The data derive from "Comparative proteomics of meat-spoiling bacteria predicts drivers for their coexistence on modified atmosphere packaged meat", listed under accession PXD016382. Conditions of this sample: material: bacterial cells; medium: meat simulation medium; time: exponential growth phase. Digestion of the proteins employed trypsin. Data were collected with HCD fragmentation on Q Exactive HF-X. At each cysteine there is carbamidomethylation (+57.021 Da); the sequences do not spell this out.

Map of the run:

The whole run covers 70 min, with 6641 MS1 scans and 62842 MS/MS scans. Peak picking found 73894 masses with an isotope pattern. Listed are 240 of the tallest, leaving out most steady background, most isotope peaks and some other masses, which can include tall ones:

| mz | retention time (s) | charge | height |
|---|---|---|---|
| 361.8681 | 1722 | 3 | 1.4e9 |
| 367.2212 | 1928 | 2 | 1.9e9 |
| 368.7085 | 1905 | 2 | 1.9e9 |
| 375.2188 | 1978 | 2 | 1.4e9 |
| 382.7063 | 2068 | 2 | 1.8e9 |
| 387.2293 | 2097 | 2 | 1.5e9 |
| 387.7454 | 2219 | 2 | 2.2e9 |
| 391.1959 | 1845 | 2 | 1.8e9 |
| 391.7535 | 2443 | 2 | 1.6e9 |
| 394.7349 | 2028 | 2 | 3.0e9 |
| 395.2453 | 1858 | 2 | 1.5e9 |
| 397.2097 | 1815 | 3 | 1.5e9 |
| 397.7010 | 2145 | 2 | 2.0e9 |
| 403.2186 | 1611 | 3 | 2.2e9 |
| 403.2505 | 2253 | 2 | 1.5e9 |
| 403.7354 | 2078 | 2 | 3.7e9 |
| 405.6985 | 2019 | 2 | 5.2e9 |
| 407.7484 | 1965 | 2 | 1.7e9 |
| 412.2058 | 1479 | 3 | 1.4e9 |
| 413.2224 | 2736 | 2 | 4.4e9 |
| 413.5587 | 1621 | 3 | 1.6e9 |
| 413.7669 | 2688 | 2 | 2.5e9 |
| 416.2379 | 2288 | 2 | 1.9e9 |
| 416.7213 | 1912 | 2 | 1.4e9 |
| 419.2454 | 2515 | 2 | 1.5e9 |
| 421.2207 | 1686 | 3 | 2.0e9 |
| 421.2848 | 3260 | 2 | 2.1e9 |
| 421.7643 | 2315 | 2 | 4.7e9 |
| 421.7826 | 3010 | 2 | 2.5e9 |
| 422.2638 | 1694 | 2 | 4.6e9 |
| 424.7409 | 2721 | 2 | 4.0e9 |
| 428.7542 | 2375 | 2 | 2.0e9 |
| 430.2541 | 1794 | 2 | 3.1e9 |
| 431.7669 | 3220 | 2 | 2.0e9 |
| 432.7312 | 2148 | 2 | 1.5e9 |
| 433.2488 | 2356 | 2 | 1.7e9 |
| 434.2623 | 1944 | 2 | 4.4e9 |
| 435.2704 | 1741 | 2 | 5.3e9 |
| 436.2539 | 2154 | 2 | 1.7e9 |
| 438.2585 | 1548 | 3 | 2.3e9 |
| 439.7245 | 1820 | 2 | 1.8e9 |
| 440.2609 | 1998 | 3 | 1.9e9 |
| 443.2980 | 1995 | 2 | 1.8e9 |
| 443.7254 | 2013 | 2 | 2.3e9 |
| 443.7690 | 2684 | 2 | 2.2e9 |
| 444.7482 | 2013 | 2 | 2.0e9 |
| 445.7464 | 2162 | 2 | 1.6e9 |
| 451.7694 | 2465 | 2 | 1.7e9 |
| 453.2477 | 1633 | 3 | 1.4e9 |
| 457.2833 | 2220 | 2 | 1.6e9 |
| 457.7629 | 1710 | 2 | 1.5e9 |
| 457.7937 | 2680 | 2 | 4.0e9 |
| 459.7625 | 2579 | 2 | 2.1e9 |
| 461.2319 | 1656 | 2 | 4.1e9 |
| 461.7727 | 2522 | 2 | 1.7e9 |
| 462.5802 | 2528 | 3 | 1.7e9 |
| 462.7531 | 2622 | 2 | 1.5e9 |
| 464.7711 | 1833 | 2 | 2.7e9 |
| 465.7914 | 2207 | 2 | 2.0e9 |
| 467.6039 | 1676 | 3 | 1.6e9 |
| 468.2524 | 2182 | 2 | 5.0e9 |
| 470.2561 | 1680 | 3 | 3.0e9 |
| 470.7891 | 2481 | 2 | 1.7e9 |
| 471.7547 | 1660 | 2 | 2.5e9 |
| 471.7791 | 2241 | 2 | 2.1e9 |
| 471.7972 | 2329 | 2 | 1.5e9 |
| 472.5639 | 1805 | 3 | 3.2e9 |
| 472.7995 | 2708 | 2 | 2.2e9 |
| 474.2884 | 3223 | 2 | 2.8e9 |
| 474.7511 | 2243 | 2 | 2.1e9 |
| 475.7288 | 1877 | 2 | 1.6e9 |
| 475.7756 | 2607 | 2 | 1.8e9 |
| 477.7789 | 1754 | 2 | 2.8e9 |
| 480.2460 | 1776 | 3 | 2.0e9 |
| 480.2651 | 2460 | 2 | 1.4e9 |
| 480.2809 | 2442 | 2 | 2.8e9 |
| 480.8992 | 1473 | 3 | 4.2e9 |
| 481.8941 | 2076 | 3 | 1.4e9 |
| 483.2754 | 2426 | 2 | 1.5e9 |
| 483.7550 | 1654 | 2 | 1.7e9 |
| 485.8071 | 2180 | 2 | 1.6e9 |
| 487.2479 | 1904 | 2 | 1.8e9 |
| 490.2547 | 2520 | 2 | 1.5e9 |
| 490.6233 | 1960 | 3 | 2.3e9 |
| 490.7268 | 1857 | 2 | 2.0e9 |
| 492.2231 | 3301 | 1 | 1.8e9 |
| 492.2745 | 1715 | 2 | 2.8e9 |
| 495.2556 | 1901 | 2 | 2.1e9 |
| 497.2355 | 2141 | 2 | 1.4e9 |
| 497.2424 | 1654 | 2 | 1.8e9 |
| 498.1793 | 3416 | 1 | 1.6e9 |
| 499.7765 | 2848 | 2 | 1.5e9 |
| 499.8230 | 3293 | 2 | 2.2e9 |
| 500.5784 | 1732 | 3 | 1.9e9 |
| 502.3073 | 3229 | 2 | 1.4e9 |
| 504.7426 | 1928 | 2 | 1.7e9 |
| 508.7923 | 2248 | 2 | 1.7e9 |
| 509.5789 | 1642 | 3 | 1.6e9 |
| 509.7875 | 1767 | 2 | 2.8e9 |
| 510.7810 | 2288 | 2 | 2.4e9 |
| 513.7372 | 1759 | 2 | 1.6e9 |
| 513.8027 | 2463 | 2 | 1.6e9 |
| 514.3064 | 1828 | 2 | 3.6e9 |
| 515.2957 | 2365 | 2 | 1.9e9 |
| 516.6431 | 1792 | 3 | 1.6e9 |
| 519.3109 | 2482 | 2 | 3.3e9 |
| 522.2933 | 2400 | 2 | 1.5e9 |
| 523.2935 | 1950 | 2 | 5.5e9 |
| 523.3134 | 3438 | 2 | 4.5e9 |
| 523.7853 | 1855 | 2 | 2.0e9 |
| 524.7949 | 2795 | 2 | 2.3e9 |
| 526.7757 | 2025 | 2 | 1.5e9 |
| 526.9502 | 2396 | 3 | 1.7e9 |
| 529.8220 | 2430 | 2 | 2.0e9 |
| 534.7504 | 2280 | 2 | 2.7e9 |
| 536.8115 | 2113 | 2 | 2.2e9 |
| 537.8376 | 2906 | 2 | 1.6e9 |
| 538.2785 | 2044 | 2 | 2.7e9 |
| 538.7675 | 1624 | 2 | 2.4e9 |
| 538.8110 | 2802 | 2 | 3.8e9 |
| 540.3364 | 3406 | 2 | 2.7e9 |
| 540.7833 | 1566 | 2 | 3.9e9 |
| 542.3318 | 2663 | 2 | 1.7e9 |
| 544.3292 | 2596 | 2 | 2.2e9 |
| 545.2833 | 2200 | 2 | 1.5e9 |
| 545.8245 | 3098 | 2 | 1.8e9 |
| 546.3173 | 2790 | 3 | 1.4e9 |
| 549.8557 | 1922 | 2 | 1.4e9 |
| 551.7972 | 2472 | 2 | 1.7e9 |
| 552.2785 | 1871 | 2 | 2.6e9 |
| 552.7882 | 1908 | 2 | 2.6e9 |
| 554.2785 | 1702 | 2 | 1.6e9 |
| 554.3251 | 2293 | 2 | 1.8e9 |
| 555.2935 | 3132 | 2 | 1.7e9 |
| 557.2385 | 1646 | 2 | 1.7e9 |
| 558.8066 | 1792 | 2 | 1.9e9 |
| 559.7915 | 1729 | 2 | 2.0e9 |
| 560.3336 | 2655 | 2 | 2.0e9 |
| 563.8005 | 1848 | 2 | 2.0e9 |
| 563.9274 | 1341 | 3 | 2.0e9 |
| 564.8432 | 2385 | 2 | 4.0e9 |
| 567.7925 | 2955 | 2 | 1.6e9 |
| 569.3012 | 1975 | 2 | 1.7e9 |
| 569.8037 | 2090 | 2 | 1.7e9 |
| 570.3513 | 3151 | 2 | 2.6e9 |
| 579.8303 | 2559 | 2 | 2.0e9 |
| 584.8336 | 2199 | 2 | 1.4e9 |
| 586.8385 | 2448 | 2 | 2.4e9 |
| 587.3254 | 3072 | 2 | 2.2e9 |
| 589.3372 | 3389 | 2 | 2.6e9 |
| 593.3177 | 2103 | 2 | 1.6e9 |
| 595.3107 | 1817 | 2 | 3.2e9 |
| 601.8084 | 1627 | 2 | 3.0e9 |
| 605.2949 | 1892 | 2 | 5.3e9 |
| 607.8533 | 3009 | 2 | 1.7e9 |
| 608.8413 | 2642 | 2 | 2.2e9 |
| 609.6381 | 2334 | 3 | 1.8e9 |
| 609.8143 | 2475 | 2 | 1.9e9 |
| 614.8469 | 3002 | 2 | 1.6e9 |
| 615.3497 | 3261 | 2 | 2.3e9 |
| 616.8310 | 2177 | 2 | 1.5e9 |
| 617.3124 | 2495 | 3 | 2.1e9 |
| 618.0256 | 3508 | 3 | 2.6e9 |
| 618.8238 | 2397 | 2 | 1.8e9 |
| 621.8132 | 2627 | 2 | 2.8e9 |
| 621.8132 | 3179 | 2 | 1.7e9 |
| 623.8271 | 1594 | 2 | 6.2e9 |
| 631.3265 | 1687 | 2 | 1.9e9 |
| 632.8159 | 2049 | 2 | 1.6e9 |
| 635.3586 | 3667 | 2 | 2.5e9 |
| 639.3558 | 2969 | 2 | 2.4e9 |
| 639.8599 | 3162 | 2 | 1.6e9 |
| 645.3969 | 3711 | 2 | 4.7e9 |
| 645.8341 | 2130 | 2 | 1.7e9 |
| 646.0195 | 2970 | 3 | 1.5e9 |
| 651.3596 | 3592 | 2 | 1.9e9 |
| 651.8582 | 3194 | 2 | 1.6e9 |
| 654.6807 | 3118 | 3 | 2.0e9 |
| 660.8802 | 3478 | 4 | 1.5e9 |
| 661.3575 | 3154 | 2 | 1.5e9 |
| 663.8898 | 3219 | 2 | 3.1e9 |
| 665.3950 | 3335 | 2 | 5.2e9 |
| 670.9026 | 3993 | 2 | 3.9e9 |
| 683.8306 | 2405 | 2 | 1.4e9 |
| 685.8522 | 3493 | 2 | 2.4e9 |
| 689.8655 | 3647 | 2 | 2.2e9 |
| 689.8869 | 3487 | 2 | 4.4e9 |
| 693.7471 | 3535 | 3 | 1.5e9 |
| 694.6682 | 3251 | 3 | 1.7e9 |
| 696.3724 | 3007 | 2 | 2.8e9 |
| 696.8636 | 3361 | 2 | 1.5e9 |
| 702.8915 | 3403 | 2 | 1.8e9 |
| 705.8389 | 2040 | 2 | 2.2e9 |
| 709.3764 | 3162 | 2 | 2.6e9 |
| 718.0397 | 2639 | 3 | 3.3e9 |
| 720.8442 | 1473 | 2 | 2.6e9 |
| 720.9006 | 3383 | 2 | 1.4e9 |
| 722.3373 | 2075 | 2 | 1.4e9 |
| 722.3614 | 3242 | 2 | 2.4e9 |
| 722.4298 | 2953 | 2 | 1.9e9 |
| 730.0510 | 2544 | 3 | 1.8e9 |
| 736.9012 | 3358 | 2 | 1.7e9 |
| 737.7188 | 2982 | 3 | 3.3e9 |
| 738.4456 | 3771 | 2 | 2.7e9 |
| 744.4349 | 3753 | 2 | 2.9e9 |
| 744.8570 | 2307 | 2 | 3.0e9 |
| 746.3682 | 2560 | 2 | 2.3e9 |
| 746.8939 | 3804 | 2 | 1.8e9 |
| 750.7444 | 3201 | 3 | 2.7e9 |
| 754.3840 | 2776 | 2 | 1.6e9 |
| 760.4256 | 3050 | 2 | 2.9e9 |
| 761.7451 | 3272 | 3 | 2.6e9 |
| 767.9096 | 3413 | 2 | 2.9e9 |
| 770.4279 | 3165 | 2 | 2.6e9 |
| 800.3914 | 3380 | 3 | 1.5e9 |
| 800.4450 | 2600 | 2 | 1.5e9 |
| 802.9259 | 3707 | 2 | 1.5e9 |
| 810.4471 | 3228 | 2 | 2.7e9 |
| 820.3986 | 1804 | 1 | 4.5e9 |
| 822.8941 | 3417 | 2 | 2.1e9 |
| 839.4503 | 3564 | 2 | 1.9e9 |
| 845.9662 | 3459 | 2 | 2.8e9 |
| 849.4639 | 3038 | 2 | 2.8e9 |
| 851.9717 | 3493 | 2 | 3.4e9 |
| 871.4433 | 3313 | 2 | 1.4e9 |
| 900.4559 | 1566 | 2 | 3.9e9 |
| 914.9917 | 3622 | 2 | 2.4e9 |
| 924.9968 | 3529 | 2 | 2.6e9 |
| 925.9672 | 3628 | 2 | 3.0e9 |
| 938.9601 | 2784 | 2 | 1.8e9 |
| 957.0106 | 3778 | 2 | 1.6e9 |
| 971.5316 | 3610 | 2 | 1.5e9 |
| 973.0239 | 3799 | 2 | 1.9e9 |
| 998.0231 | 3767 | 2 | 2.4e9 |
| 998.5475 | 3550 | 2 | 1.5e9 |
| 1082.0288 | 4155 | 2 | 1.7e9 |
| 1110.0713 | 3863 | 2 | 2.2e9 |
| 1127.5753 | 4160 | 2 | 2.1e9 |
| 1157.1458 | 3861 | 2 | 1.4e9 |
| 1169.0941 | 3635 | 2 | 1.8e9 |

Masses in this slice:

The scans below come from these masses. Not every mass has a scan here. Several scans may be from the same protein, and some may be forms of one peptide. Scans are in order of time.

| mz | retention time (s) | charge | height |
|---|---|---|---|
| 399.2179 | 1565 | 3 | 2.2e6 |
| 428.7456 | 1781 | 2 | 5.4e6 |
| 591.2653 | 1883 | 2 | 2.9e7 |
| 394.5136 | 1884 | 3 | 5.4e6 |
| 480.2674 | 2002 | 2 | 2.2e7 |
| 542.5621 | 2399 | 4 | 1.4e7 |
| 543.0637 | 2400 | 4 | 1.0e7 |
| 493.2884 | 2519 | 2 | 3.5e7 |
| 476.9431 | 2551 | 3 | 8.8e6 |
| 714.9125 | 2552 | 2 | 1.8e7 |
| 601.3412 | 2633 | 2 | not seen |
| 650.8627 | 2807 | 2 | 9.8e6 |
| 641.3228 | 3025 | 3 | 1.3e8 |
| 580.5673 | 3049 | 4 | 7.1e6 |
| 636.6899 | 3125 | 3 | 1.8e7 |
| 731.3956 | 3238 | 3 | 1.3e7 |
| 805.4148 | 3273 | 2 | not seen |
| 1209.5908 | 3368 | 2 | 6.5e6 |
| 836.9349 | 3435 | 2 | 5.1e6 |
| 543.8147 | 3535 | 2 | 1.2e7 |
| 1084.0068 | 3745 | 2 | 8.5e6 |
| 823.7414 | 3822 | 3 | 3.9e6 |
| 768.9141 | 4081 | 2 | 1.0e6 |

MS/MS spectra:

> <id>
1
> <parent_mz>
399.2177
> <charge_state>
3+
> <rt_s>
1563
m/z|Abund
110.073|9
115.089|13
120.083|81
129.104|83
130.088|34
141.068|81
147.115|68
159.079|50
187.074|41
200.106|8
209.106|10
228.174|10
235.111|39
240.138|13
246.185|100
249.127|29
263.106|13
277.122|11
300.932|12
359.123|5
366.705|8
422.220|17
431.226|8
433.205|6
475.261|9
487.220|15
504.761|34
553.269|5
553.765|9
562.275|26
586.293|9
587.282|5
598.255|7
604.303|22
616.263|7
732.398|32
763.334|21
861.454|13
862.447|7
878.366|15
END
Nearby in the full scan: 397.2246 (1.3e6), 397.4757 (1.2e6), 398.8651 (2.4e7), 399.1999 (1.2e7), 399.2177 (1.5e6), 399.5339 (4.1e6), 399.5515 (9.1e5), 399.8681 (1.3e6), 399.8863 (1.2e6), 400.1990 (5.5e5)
Top candidate: AHVAEHGYALK - 90%
Protein: 6-phospho-alpha-glucosidase (RAK27_01595, A0AAW9K4U6)
Ions assigned: y_1 = 147.115, b_2 = 209.106, b_8++ = 433.205, y_1-NH3 = 130.088, H immonium = 110.073

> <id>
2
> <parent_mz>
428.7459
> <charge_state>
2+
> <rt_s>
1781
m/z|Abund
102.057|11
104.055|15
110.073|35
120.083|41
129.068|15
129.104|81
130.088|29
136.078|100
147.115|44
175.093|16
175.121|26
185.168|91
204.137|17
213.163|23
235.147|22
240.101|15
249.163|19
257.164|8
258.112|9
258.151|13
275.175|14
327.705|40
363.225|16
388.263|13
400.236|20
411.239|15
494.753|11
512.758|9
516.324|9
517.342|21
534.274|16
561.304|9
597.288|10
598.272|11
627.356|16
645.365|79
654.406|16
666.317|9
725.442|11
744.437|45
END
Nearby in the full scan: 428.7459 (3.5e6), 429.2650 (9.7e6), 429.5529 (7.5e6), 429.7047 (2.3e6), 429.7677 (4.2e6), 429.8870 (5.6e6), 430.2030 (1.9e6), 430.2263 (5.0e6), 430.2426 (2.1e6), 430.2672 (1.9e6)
Top candidate: MAHSIGLK - 99%
Protein: 6-phospho-alpha-glucosidase (RAK27_01595, A0AAW9K4U6)
Ions assigned: y_1 = 147.115, y_5 = 517.342, y_6 = 654.406, y_6++ = 327.705, y_7 = 725.442, y_7++ = 363.225, b_6 = 597.288, y_1-H2O = 129.104, y_1-NH3 = 130.088, a_2 = 175.093, int SIG = 258.151, M immonium = 104.055, H immonium = 110.073

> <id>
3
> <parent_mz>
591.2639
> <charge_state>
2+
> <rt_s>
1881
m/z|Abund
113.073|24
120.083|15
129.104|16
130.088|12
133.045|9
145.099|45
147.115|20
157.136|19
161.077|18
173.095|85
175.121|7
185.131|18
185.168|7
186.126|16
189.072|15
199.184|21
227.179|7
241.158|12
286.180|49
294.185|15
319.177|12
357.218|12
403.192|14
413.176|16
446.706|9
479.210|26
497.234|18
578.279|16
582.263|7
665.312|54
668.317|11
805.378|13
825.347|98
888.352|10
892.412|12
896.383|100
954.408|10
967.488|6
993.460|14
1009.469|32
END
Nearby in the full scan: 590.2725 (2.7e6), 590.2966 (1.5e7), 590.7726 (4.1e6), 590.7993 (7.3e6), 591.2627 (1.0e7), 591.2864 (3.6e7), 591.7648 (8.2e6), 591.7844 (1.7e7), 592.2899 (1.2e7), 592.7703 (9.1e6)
Top candidate: GMTSHDCVFK - 99%
Protein: tRNA pseudouridine synthase B (truB, A0AAW9K0R4)
Ions assigned: y_1 = 147.115, y_2 = 294.185, y_5 = 668.317, y_6 = 805.378, y_6++ = 403.192, y_7 = 892.412, y_7++ = 446.706, y_8 = 993.460, y_8++ = 497.234, b_2 = 189.072, b_8 = 888.352, y_1-H2O = 129.104, y_1-NH3 = 130.088, a_2 = 161.077, parent-H2O++ = 582.263, F immonium = 120.083, C(cam) immonium = 133.045
Probable second peptide in the scan: TALACSVCGSR, 2+, precursor 591.28. Ions: b_2 = 173.095, y_1 = 175.121, b_3 = 286.180, y_3 = 319.177, b_4 = 357.218, y_4 = 479.210, y_5 = 578.279, y_6 = 665.312, y_7 = 825.347, y_8 = 896.383, y_9 = 1009.469

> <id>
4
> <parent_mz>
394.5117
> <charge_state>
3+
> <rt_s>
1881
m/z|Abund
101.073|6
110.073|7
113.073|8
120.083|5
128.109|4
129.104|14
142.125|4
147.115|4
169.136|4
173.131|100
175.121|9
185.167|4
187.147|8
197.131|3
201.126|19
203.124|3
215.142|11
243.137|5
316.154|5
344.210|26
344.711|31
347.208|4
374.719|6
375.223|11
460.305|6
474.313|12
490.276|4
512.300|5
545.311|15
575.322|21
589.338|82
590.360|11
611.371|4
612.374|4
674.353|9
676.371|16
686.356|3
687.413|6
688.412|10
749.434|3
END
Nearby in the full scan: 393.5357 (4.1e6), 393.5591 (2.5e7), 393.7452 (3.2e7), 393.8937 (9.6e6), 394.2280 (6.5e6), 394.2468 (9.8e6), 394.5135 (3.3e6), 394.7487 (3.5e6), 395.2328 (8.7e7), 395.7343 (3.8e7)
Top candidate: GMTSHDCVFK - 60%
Protein: tRNA pseudouridine synthase B (truB, A0AAW9K0R4), if the peptide is right
Ions assigned: y_1 = 147.115, y_3++ = 197.131, H immonium = 110.073, F immonium = 120.083

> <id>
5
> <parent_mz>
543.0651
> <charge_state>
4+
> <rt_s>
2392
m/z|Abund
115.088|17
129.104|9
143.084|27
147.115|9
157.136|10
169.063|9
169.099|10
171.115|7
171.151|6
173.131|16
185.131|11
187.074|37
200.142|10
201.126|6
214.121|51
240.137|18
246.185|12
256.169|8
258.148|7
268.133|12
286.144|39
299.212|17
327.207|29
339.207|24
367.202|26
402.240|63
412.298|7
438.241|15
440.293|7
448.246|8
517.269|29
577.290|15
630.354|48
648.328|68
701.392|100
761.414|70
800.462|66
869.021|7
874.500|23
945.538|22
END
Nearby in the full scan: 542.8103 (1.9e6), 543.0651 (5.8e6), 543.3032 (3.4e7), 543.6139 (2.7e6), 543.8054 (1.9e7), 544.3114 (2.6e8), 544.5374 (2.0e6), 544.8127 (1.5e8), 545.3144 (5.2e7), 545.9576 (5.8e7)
Top candidate: unassigned

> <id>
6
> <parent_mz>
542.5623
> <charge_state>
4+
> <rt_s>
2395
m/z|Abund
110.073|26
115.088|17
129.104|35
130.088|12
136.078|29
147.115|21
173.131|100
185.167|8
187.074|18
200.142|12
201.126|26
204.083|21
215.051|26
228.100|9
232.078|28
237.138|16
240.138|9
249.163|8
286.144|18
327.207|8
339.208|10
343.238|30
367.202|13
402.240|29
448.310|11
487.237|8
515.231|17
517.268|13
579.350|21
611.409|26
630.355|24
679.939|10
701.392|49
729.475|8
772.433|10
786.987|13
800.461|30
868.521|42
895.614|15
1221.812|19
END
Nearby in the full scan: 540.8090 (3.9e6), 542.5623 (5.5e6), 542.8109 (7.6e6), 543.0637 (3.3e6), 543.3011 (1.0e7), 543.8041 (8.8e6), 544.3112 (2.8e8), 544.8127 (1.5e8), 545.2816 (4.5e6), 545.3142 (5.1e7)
Top candidate: ACSIYDVHPTKPTLLKPVK - 99%
Protein: tRNA pseudouridine synthase B (truB, A0AAW9K0R4)
Ions assigned: y_1 = 147.115, y_3 = 343.238, y_8 = 895.614, y_8++ = 448.310, y_11 = 1221.812, y_11++ = 611.409, y_12++ = 679.939, y_13++ = 729.475, y_14++ = 786.987, y_15++ = 868.521, y_15+++ = 579.350, b_2 = 232.078, y_1-H2O = 129.104, y_1-NH3 = 130.088, a_2 = 204.083, int PTK = 327.207, int YDVH = 515.231, H immonium = 110.073, Y immonium = 136.078

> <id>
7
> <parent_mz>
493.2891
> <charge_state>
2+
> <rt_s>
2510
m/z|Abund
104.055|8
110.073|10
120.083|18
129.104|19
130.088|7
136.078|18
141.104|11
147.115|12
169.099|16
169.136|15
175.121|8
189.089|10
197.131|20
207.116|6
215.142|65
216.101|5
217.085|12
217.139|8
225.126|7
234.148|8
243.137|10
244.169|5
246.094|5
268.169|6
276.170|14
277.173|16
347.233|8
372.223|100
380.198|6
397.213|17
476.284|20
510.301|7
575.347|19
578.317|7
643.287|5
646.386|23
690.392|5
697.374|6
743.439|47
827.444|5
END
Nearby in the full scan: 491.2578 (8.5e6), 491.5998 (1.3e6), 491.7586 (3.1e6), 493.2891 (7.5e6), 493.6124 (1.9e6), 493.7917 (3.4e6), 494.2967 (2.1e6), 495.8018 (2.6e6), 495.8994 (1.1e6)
Top candidate: ELPAVEISK - 99%
Protein: tRNA pseudouridine synthase B (truB, A0AAW9K0R4)
Ions assigned: y_1 = 147.115, y_2 = 234.148, y_3 = 347.233, y_5 = 575.347, y_6 = 646.386, y_7 = 743.439, y_7++ = 372.223, b_2 = 243.137, b_5 = 510.301, y_1-H2O = 129.104, y_1-NH3 = 130.088, b_2-H2O = 225.126, a_2 = 215.142, int PA-CO = 141.104, int PA = 169.099, int PAV = 268.169, int PAVE = 397.213

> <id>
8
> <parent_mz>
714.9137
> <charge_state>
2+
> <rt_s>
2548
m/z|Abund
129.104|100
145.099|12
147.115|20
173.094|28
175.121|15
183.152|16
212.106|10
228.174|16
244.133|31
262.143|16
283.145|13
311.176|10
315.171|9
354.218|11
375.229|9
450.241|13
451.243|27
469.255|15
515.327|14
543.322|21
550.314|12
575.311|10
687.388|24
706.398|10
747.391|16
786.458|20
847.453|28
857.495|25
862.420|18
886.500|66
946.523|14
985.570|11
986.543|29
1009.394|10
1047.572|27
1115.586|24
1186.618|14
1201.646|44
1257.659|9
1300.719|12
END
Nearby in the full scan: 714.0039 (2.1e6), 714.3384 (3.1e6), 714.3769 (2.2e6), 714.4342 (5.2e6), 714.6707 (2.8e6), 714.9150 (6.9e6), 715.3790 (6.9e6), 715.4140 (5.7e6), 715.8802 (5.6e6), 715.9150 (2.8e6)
Top candidate: KVSEVPTIAEIDK - 99%
Protein: tRNA pseudouridine synthase B (truB, A0AAW9K0R4)
Ions assigned: y_1 = 147.115, y_2 = 262.143, y_3 = 375.229, y_5 = 575.311, y_8 = 886.500, y_9 = 985.570, y_11 = 1201.646, y_12 = 1300.719, b_2 = 228.174, b_5 = 543.322, y_1-H2O = 129.104, y_2-H2O = 244.133, a_5 = 515.327, parent-NH3++ = 706.398
Probable second peptide in the scan: TAAAEEAVQEAAIR, 2+, precursor 715.38. Ions: b_2 = 173.094, y_1 = 175.121, b_4 = 315.171, y_6 = 687.388, y_7 = 786.458, y_8 = 857.495, y_9 = 986.543, y_10 = 1115.586, y_11 = 1186.618, y_12 = 1257.659

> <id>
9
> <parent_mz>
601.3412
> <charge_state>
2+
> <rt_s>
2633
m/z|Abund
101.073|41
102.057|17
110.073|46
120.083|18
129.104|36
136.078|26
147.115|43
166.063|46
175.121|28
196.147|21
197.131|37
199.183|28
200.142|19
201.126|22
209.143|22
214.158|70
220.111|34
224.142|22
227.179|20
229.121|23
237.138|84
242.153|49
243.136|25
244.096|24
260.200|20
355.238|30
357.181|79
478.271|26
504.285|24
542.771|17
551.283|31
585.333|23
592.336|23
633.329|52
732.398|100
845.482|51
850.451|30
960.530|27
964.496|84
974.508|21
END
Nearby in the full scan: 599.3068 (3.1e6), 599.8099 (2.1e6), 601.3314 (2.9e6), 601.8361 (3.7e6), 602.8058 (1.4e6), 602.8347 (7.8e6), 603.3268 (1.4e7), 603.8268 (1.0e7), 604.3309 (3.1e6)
Top candidate: QIADACAVIIK - 90%
Protein: 6-phospho-alpha-glucosidase (RAK27_01595, A0AAW9K4U6)
Ions assigned: y_1 = 147.115, y_2 = 260.200, y_9 = 960.530, b_2 = 242.153, y_1-H2O = 129.104, b_2-H2O = 224.142, a_1 = 101.073, a_2 = 214.158, parent-H2O++ = 592.336

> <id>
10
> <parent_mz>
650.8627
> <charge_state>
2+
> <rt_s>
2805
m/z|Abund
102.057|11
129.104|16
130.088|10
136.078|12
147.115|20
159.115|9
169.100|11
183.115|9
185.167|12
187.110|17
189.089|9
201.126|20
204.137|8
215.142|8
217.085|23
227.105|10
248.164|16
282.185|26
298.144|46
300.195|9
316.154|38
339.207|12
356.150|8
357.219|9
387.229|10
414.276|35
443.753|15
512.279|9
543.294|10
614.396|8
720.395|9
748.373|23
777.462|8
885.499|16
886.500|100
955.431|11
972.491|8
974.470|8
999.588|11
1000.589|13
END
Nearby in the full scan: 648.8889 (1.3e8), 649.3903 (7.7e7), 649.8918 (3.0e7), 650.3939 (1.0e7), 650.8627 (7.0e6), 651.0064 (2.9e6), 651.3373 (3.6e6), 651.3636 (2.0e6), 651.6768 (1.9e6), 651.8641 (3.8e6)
Top candidate: VSEVPTIAEIDK - 90%
Protein: tRNA pseudouridine synthase B (truB, A0AAW9K0R4)
Ions assigned: y_1 = 147.115, y_8 = 886.500, y_8++ = 443.753, b_2 = 187.110, b_3 = 316.154, b_5 = 512.279, y_1-H2O = 129.104, y_1-NH3 = 130.088, y_3-H2O = 357.219, b_2-H2O = 169.100, b_3-H2O = 298.144, a_2 = 159.115, int SE-CO = 189.089, int TI = 215.142, int SE = 217.085, E immonium = 102.057
Probable second peptide in the scan: SFREEVPEEAYTVPLGK, 3+, precursor 651.01. Ions: y_2 = 204.137, y_4 = 414.276, y_6 = 614.396, b_6 = 748.373, y_7 = 777.462, b_8 = 974.470

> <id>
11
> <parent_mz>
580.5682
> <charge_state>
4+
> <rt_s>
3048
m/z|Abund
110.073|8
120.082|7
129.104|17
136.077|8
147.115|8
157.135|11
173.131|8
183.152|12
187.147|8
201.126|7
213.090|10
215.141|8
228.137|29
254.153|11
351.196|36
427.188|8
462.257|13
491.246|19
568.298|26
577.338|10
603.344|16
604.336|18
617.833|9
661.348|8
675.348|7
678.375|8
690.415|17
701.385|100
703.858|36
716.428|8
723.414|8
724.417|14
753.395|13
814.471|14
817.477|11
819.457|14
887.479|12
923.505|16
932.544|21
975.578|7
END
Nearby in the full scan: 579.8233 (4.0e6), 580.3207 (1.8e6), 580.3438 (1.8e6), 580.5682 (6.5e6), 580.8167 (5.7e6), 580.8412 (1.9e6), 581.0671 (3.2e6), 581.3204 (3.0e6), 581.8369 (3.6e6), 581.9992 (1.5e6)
Top candidate: KIGHTGTLDPDVDGVLPICVGR - 90%
Protein: tRNA pseudouridine synthase B (truB, A0AAW9K0R4)
Ions assigned: y_4 = 491.246, y_5 = 604.336, y_6 = 701.385, y_6++ = 351.196, y_7 = 814.471, b_9 = 923.505, b_9++ = 462.257, b_11++ = 568.298, b_12++ = 617.833, b_13++ = 675.348, b_14++ = 703.858, b_15++ = 753.395, int TL-CO = 187.147, int DP = 213.090, int TL = 215.141, int DPDV = 427.188, H immonium = 110.073

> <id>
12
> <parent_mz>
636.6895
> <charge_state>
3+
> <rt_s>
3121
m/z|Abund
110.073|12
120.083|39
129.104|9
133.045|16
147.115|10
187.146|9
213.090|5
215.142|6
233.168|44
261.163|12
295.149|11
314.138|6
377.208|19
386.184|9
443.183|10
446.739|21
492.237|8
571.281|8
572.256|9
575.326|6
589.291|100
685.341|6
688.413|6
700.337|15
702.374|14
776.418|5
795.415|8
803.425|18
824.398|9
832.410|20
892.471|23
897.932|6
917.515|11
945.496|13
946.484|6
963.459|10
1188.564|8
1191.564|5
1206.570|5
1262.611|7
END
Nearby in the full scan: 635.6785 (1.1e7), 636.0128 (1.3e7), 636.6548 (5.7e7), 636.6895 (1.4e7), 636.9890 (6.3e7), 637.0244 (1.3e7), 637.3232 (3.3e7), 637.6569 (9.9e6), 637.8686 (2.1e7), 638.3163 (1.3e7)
Top candidate: KFEGIITQVPPMYSAVK - 90%
Protein: tRNA pseudouridine synthase B (truB, A0AAW9K0R4)
Ions assigned: y_1 = 147.115, y_7 = 795.415, y_8 = 892.471, y_8++ = 446.739, b_5 = 575.326, b_6 = 688.413, b_8 = 917.515, y_1-H2O = 129.104, F immonium = 120.083
Probable second peptide in the scan: LFTFHADICTLPDTEK, 3+, precursor 636.65. Ions: b_2 = 261.163, y_3 = 377.208, y_4 = 492.237, y_5 = 589.291, y_6 = 702.374, y_7 = 803.425, b_7 = 832.410, b_8 = 945.496, y_8 = 963.459, y_10 = 1191.564, b_10 = 1206.570, y_11 = 1262.611

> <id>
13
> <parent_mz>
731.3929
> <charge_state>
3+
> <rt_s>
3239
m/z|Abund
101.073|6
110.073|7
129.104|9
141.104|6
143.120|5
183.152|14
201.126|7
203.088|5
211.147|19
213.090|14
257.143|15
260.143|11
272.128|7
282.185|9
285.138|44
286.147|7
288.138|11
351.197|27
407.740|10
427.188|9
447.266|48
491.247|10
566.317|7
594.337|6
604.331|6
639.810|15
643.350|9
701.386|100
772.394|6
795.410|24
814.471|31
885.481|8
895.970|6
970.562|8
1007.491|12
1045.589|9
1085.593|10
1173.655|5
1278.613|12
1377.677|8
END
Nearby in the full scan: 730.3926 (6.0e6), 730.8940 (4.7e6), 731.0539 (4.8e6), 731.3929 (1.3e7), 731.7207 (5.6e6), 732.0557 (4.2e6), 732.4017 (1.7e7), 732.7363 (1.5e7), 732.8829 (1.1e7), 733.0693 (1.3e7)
Top candidate: IGHTGTLDPDVDGVLPICVGR picked at isotope +1 - 90%
Protein: tRNA pseudouridine synthase B (truB, A0AAW9K0R4)
Ions assigned: y_4 = 491.247, y_5 = 604.331, y_6 = 701.386, y_6++ = 351.197, y_7 = 814.471, y_7++ = 407.740, y_9 = 970.562, y_10 = 1085.593, b_8 = 795.410, b_10 = 1007.491, b_13 = 1278.613, b_13++ = 639.810, b_14 = 1377.677, a_2 = 143.120, int LP-CO = 183.152, int LP = 211.147, int DP = 213.090, int VDG = 272.128, int DPDV = 427.188, H immonium = 110.073

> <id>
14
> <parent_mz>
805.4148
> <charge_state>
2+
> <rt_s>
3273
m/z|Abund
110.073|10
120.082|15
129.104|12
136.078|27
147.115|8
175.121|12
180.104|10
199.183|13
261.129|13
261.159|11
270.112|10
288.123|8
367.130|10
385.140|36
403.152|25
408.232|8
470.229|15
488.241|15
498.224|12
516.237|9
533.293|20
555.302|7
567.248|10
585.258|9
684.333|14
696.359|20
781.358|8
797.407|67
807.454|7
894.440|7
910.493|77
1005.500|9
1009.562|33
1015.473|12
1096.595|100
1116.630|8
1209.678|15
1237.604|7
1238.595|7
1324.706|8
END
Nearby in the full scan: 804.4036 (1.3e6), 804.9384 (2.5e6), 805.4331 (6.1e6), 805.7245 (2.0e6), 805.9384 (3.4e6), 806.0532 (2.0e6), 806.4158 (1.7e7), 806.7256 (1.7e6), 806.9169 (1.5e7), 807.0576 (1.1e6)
Top candidate: unknown

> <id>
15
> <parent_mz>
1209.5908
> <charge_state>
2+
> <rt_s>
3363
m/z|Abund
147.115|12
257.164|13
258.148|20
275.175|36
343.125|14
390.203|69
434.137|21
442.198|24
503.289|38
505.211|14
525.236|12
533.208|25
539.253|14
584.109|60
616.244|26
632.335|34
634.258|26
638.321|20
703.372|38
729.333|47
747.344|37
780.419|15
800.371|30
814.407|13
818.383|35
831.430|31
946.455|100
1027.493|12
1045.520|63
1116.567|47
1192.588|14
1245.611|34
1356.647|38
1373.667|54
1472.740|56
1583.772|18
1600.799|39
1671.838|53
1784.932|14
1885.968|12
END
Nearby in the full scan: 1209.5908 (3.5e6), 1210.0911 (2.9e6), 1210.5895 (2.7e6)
Top candidate: ASDCVTLAQVQEAVDQAEIDQK - 99%
Protein: tRNA pseudouridine synthase B (truB, A0AAW9K0R4)
Ions assigned: y_1 = 147.115, y_2 = 275.175, y_3 = 390.203, y_4 = 503.289, y_5 = 632.335, y_6 = 703.372, y_7 = 831.430, y_8 = 946.455, y_9 = 1045.520, y_10 = 1116.567, y_11 = 1245.611, y_12 = 1373.667, y_13 = 1472.740, y_14 = 1600.799, y_15 = 1671.838, y_16 = 1784.932, y_17 = 1885.968, b_4 = 434.137, b_5 = 533.208, b_6 = 634.258, b_7 = 747.344, b_8 = 818.383, y_2-H2O = 257.164, y_2-NH3 = 258.148, y_7-NH3 = 814.407, y_12-NH3 = 1356.647, y_14-NH3 = 1583.772, b_6-H2O = 616.244, b_7-H2O = 729.333, b_8-H2O = 800.371, b_10-H2O = 1027.493, a_5 = 505.211

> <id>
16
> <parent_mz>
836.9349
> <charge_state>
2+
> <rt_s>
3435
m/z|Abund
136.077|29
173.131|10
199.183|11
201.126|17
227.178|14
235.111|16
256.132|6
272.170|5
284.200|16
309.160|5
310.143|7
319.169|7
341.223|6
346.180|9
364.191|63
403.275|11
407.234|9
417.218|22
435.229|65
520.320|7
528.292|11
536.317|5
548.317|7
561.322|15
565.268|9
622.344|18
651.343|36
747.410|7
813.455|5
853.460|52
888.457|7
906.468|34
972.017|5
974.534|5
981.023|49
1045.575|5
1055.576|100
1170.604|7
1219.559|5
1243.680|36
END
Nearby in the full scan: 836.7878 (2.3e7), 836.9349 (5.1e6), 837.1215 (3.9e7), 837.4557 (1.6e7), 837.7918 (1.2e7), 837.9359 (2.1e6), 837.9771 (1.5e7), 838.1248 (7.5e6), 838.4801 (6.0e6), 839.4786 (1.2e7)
Top candidate: ILNICDMPIGIEER - 50%
Protein: 6-phospho-alpha-glucosidase (RAK27_01595, A0AAW9K4U6), if the peptide is right
Ions assigned: y_7 = 813.455, y_7++ = 407.234, y_10 = 1219.559, b_2 = 227.178, b_3 = 341.223, a_2 = 199.183
Probable second peptide in the scan: LLGFPTANIEVTSGVR, 2+, precursor 837.48. Ions: b_3 = 284.200, y_7 = 747.410, y_9 = 974.534, y_10 = 1045.575, y_12 = 1243.680

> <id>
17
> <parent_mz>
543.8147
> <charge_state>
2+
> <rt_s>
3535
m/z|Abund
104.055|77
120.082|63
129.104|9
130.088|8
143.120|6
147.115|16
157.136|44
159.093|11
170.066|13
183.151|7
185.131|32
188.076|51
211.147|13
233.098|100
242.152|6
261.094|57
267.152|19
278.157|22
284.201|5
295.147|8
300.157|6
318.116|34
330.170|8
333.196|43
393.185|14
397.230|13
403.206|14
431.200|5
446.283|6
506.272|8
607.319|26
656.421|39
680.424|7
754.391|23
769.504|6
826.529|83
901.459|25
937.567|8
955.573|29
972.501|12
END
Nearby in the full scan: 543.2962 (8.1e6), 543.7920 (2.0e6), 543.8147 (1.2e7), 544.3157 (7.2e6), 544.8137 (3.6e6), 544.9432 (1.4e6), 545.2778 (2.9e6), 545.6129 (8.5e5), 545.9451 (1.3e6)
Top candidate: MEGILPLWK - 99%
Protein: tRNA pseudouridine synthase B (truB, A0AAW9K0R4)
Ions assigned: y_1 = 147.115, y_2 = 333.196, y_3 = 446.283, y_5 = 656.421, y_6 = 769.504, y_7 = 826.529, y_8 = 955.573, b_2 = 261.094, b_3 = 318.116, b_4 = 431.200, y_1-H2O = 129.104, y_1-NH3 = 130.088, y_8-H2O = 937.567, a_2 = 233.098, a_4 = 403.206, int LP-CO = 183.151, int LP = 211.147, int GIL = 284.201, int EGI = 300.157, int PLW = 397.230, M immonium = 104.055, W immonium = 159.093
Probable second peptide in the scan: LAFFTIDMK, 2+, precursor 543.30. Ions: b_2 = 185.131, y_2 = 278.157, y_3 = 393.185, y_4 = 506.272, y_5 = 607.319, y_6 = 754.391, y_7 = 901.459, y_8 = 972.501

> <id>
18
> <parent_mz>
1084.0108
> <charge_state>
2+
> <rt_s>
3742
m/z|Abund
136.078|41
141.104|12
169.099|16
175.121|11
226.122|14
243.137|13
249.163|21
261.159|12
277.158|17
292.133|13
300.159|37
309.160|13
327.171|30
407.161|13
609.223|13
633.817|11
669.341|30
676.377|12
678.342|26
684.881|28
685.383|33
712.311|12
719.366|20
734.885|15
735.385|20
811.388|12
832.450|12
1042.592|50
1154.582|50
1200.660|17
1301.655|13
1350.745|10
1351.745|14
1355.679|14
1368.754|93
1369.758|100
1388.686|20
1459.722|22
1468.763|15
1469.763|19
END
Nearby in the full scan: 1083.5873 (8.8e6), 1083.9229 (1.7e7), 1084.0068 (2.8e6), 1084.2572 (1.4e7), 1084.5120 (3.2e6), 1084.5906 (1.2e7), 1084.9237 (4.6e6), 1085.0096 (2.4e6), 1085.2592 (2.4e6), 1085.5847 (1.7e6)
Top candidate: SDYQDVASFPFVVMYQDR - 90%
Protein: tRNA pseudouridine synthase B (truB, A0AAW9K0R4)
Ions assigned: y_1 = 175.121, y_5 = 712.311, y_6 = 811.388, y_9 = 1154.582, y_10 = 1301.655, y_11 = 1388.686, y_12 = 1459.722, b_5 = 609.223, int DYQ = 407.161, Y immonium = 136.078

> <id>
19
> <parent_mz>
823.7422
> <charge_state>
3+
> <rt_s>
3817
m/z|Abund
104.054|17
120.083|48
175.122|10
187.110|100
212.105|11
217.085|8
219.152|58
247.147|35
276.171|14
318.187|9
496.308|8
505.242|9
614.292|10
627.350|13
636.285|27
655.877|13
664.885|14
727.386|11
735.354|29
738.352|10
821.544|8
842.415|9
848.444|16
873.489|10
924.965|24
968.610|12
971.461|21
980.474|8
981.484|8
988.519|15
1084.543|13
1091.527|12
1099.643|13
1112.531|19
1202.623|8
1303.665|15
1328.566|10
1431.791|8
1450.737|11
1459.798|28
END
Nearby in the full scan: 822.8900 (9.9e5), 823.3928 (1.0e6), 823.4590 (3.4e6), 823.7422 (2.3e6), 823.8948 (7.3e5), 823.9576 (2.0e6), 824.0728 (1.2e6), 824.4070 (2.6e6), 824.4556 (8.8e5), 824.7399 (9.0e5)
Top candidate: FVATSDPETAFTDVDFVMAHIR - 90%
Protein: 6-phospho-alpha-glucosidase (RAK27_01595, A0AAW9K4U6)
Ions assigned: y_1 = 175.122, y_4 = 496.308, y_5 = 627.350, y_7 = 873.489, y_8 = 988.519, y_10 = 1202.623, y_11 = 1303.665, y_12 = 1450.737, y_16++ = 924.965, b_2 = 247.147, b_3 = 318.187, a_2 = 219.152, int TD = 217.085, M immonium = 104.054, F immonium = 120.083

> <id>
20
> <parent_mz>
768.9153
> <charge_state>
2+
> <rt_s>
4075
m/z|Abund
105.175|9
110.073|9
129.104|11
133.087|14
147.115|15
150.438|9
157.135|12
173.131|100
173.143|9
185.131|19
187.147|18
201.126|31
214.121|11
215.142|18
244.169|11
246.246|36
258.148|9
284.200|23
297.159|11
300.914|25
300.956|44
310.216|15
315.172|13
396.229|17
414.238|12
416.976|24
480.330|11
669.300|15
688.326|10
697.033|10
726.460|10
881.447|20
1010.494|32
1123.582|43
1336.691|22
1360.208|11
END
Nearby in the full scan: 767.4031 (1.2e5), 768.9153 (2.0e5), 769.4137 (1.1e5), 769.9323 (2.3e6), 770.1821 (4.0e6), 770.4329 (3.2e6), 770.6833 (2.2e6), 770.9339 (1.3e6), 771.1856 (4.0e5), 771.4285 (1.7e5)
Top candidate: SIGGVLELVDFMEK - 99%
Protein: 6-phospho-alpha-glucosidase (RAK27_01595, A0AAW9K4U6)
Ions assigned: y_1 = 147.115, y_5 = 669.300, y_7 = 881.447, y_8 = 1010.494, y_9 = 1123.582, y_12 = 1336.691, b_2 = 201.126, b_3 = 258.148, b_4 = 315.172, b_5 = 414.238, y_1-H2O = 129.104, b_4-H2O = 297.159, b_5-H2O = 396.229, a_2 = 173.131, int GGV = 214.121

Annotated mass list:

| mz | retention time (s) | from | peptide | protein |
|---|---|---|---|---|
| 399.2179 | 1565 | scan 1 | AHVAEHGYALK | 6-phospho-alpha-glucosidase (A0AAW9K4U6) |
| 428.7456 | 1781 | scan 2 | MAHSIGLK | 6-phospho-alpha-glucosidase (A0AAW9K4U6) |
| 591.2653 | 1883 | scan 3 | GMTSHDCVFK | truB |
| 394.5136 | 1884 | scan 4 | GMTSHDCVFK (uncertain) | truB, if the peptide is right |
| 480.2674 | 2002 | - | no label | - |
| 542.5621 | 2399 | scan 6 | ACSIYDVHPTKPTLLKPVK | truB |
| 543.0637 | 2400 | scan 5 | no label | - |
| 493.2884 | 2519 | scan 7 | ELPAVEISK | truB |
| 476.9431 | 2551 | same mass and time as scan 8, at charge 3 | KVSEVPTIAEIDK | truB |
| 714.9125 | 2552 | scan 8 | KVSEVPTIAEIDK | truB |
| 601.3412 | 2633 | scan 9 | QIADACAVIIK | 6-phospho-alpha-glucosidase (A0AAW9K4U6) |
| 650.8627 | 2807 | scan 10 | VSEVPTIAEIDK | truB |
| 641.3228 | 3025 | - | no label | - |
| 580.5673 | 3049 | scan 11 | KIGHTGTLDPDVDGVLPICVGR | truB |
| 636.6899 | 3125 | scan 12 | KFEGIITQVPPMYSAVK | truB |
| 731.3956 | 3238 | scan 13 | IGHTGTLDPDVDGVLPICVGR picked at isotope +1 | truB |
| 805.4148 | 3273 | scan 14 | no label | - |
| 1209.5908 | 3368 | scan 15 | ASDCVTLAQVQEAVDQAEIDQK | truB |
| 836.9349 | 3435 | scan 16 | ILNICDMPIGIEER (uncertain) | 6-phospho-alpha-glucosidase (A0AAW9K4U6), if the peptide is right |
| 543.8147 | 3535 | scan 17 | MEGILPLWK | truB |
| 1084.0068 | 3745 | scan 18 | SDYQDVASFPFVVMYQDR | truB |
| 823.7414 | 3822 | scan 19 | FVATSDPETAFTDVDFVMAHIR | 6-phospho-alpha-glucosidase (A0AAW9K4U6) |
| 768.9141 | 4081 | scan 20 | SIGGVLELVDFMEK | 6-phospho-alpha-glucosidase (A0AAW9K4U6) |

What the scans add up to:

- Scans 1, 2, 9, 19 and 20: 5 peptides of 6-phospho-alpha-glucosidase (RAK27_01595, A0AAW9K4U6). These scans cover residues 47-57, 65-86, 122-135, 179-186 and 221-231 of its 443 residues. Scan 16 may belong here too.
- Scans 3, 6, 7, 8, 10, 11, 12, 13, 15, 17 and 18: 11 peptides of tRNA pseudouridine synthase B (truB, A0AAW9K0R4). These scans cover residues 1-9, 12-21, 30-51, 90-102, 106-122, 209-230, 240-248 and 263-299 of its 306 residues. Scan 4 may belong here too.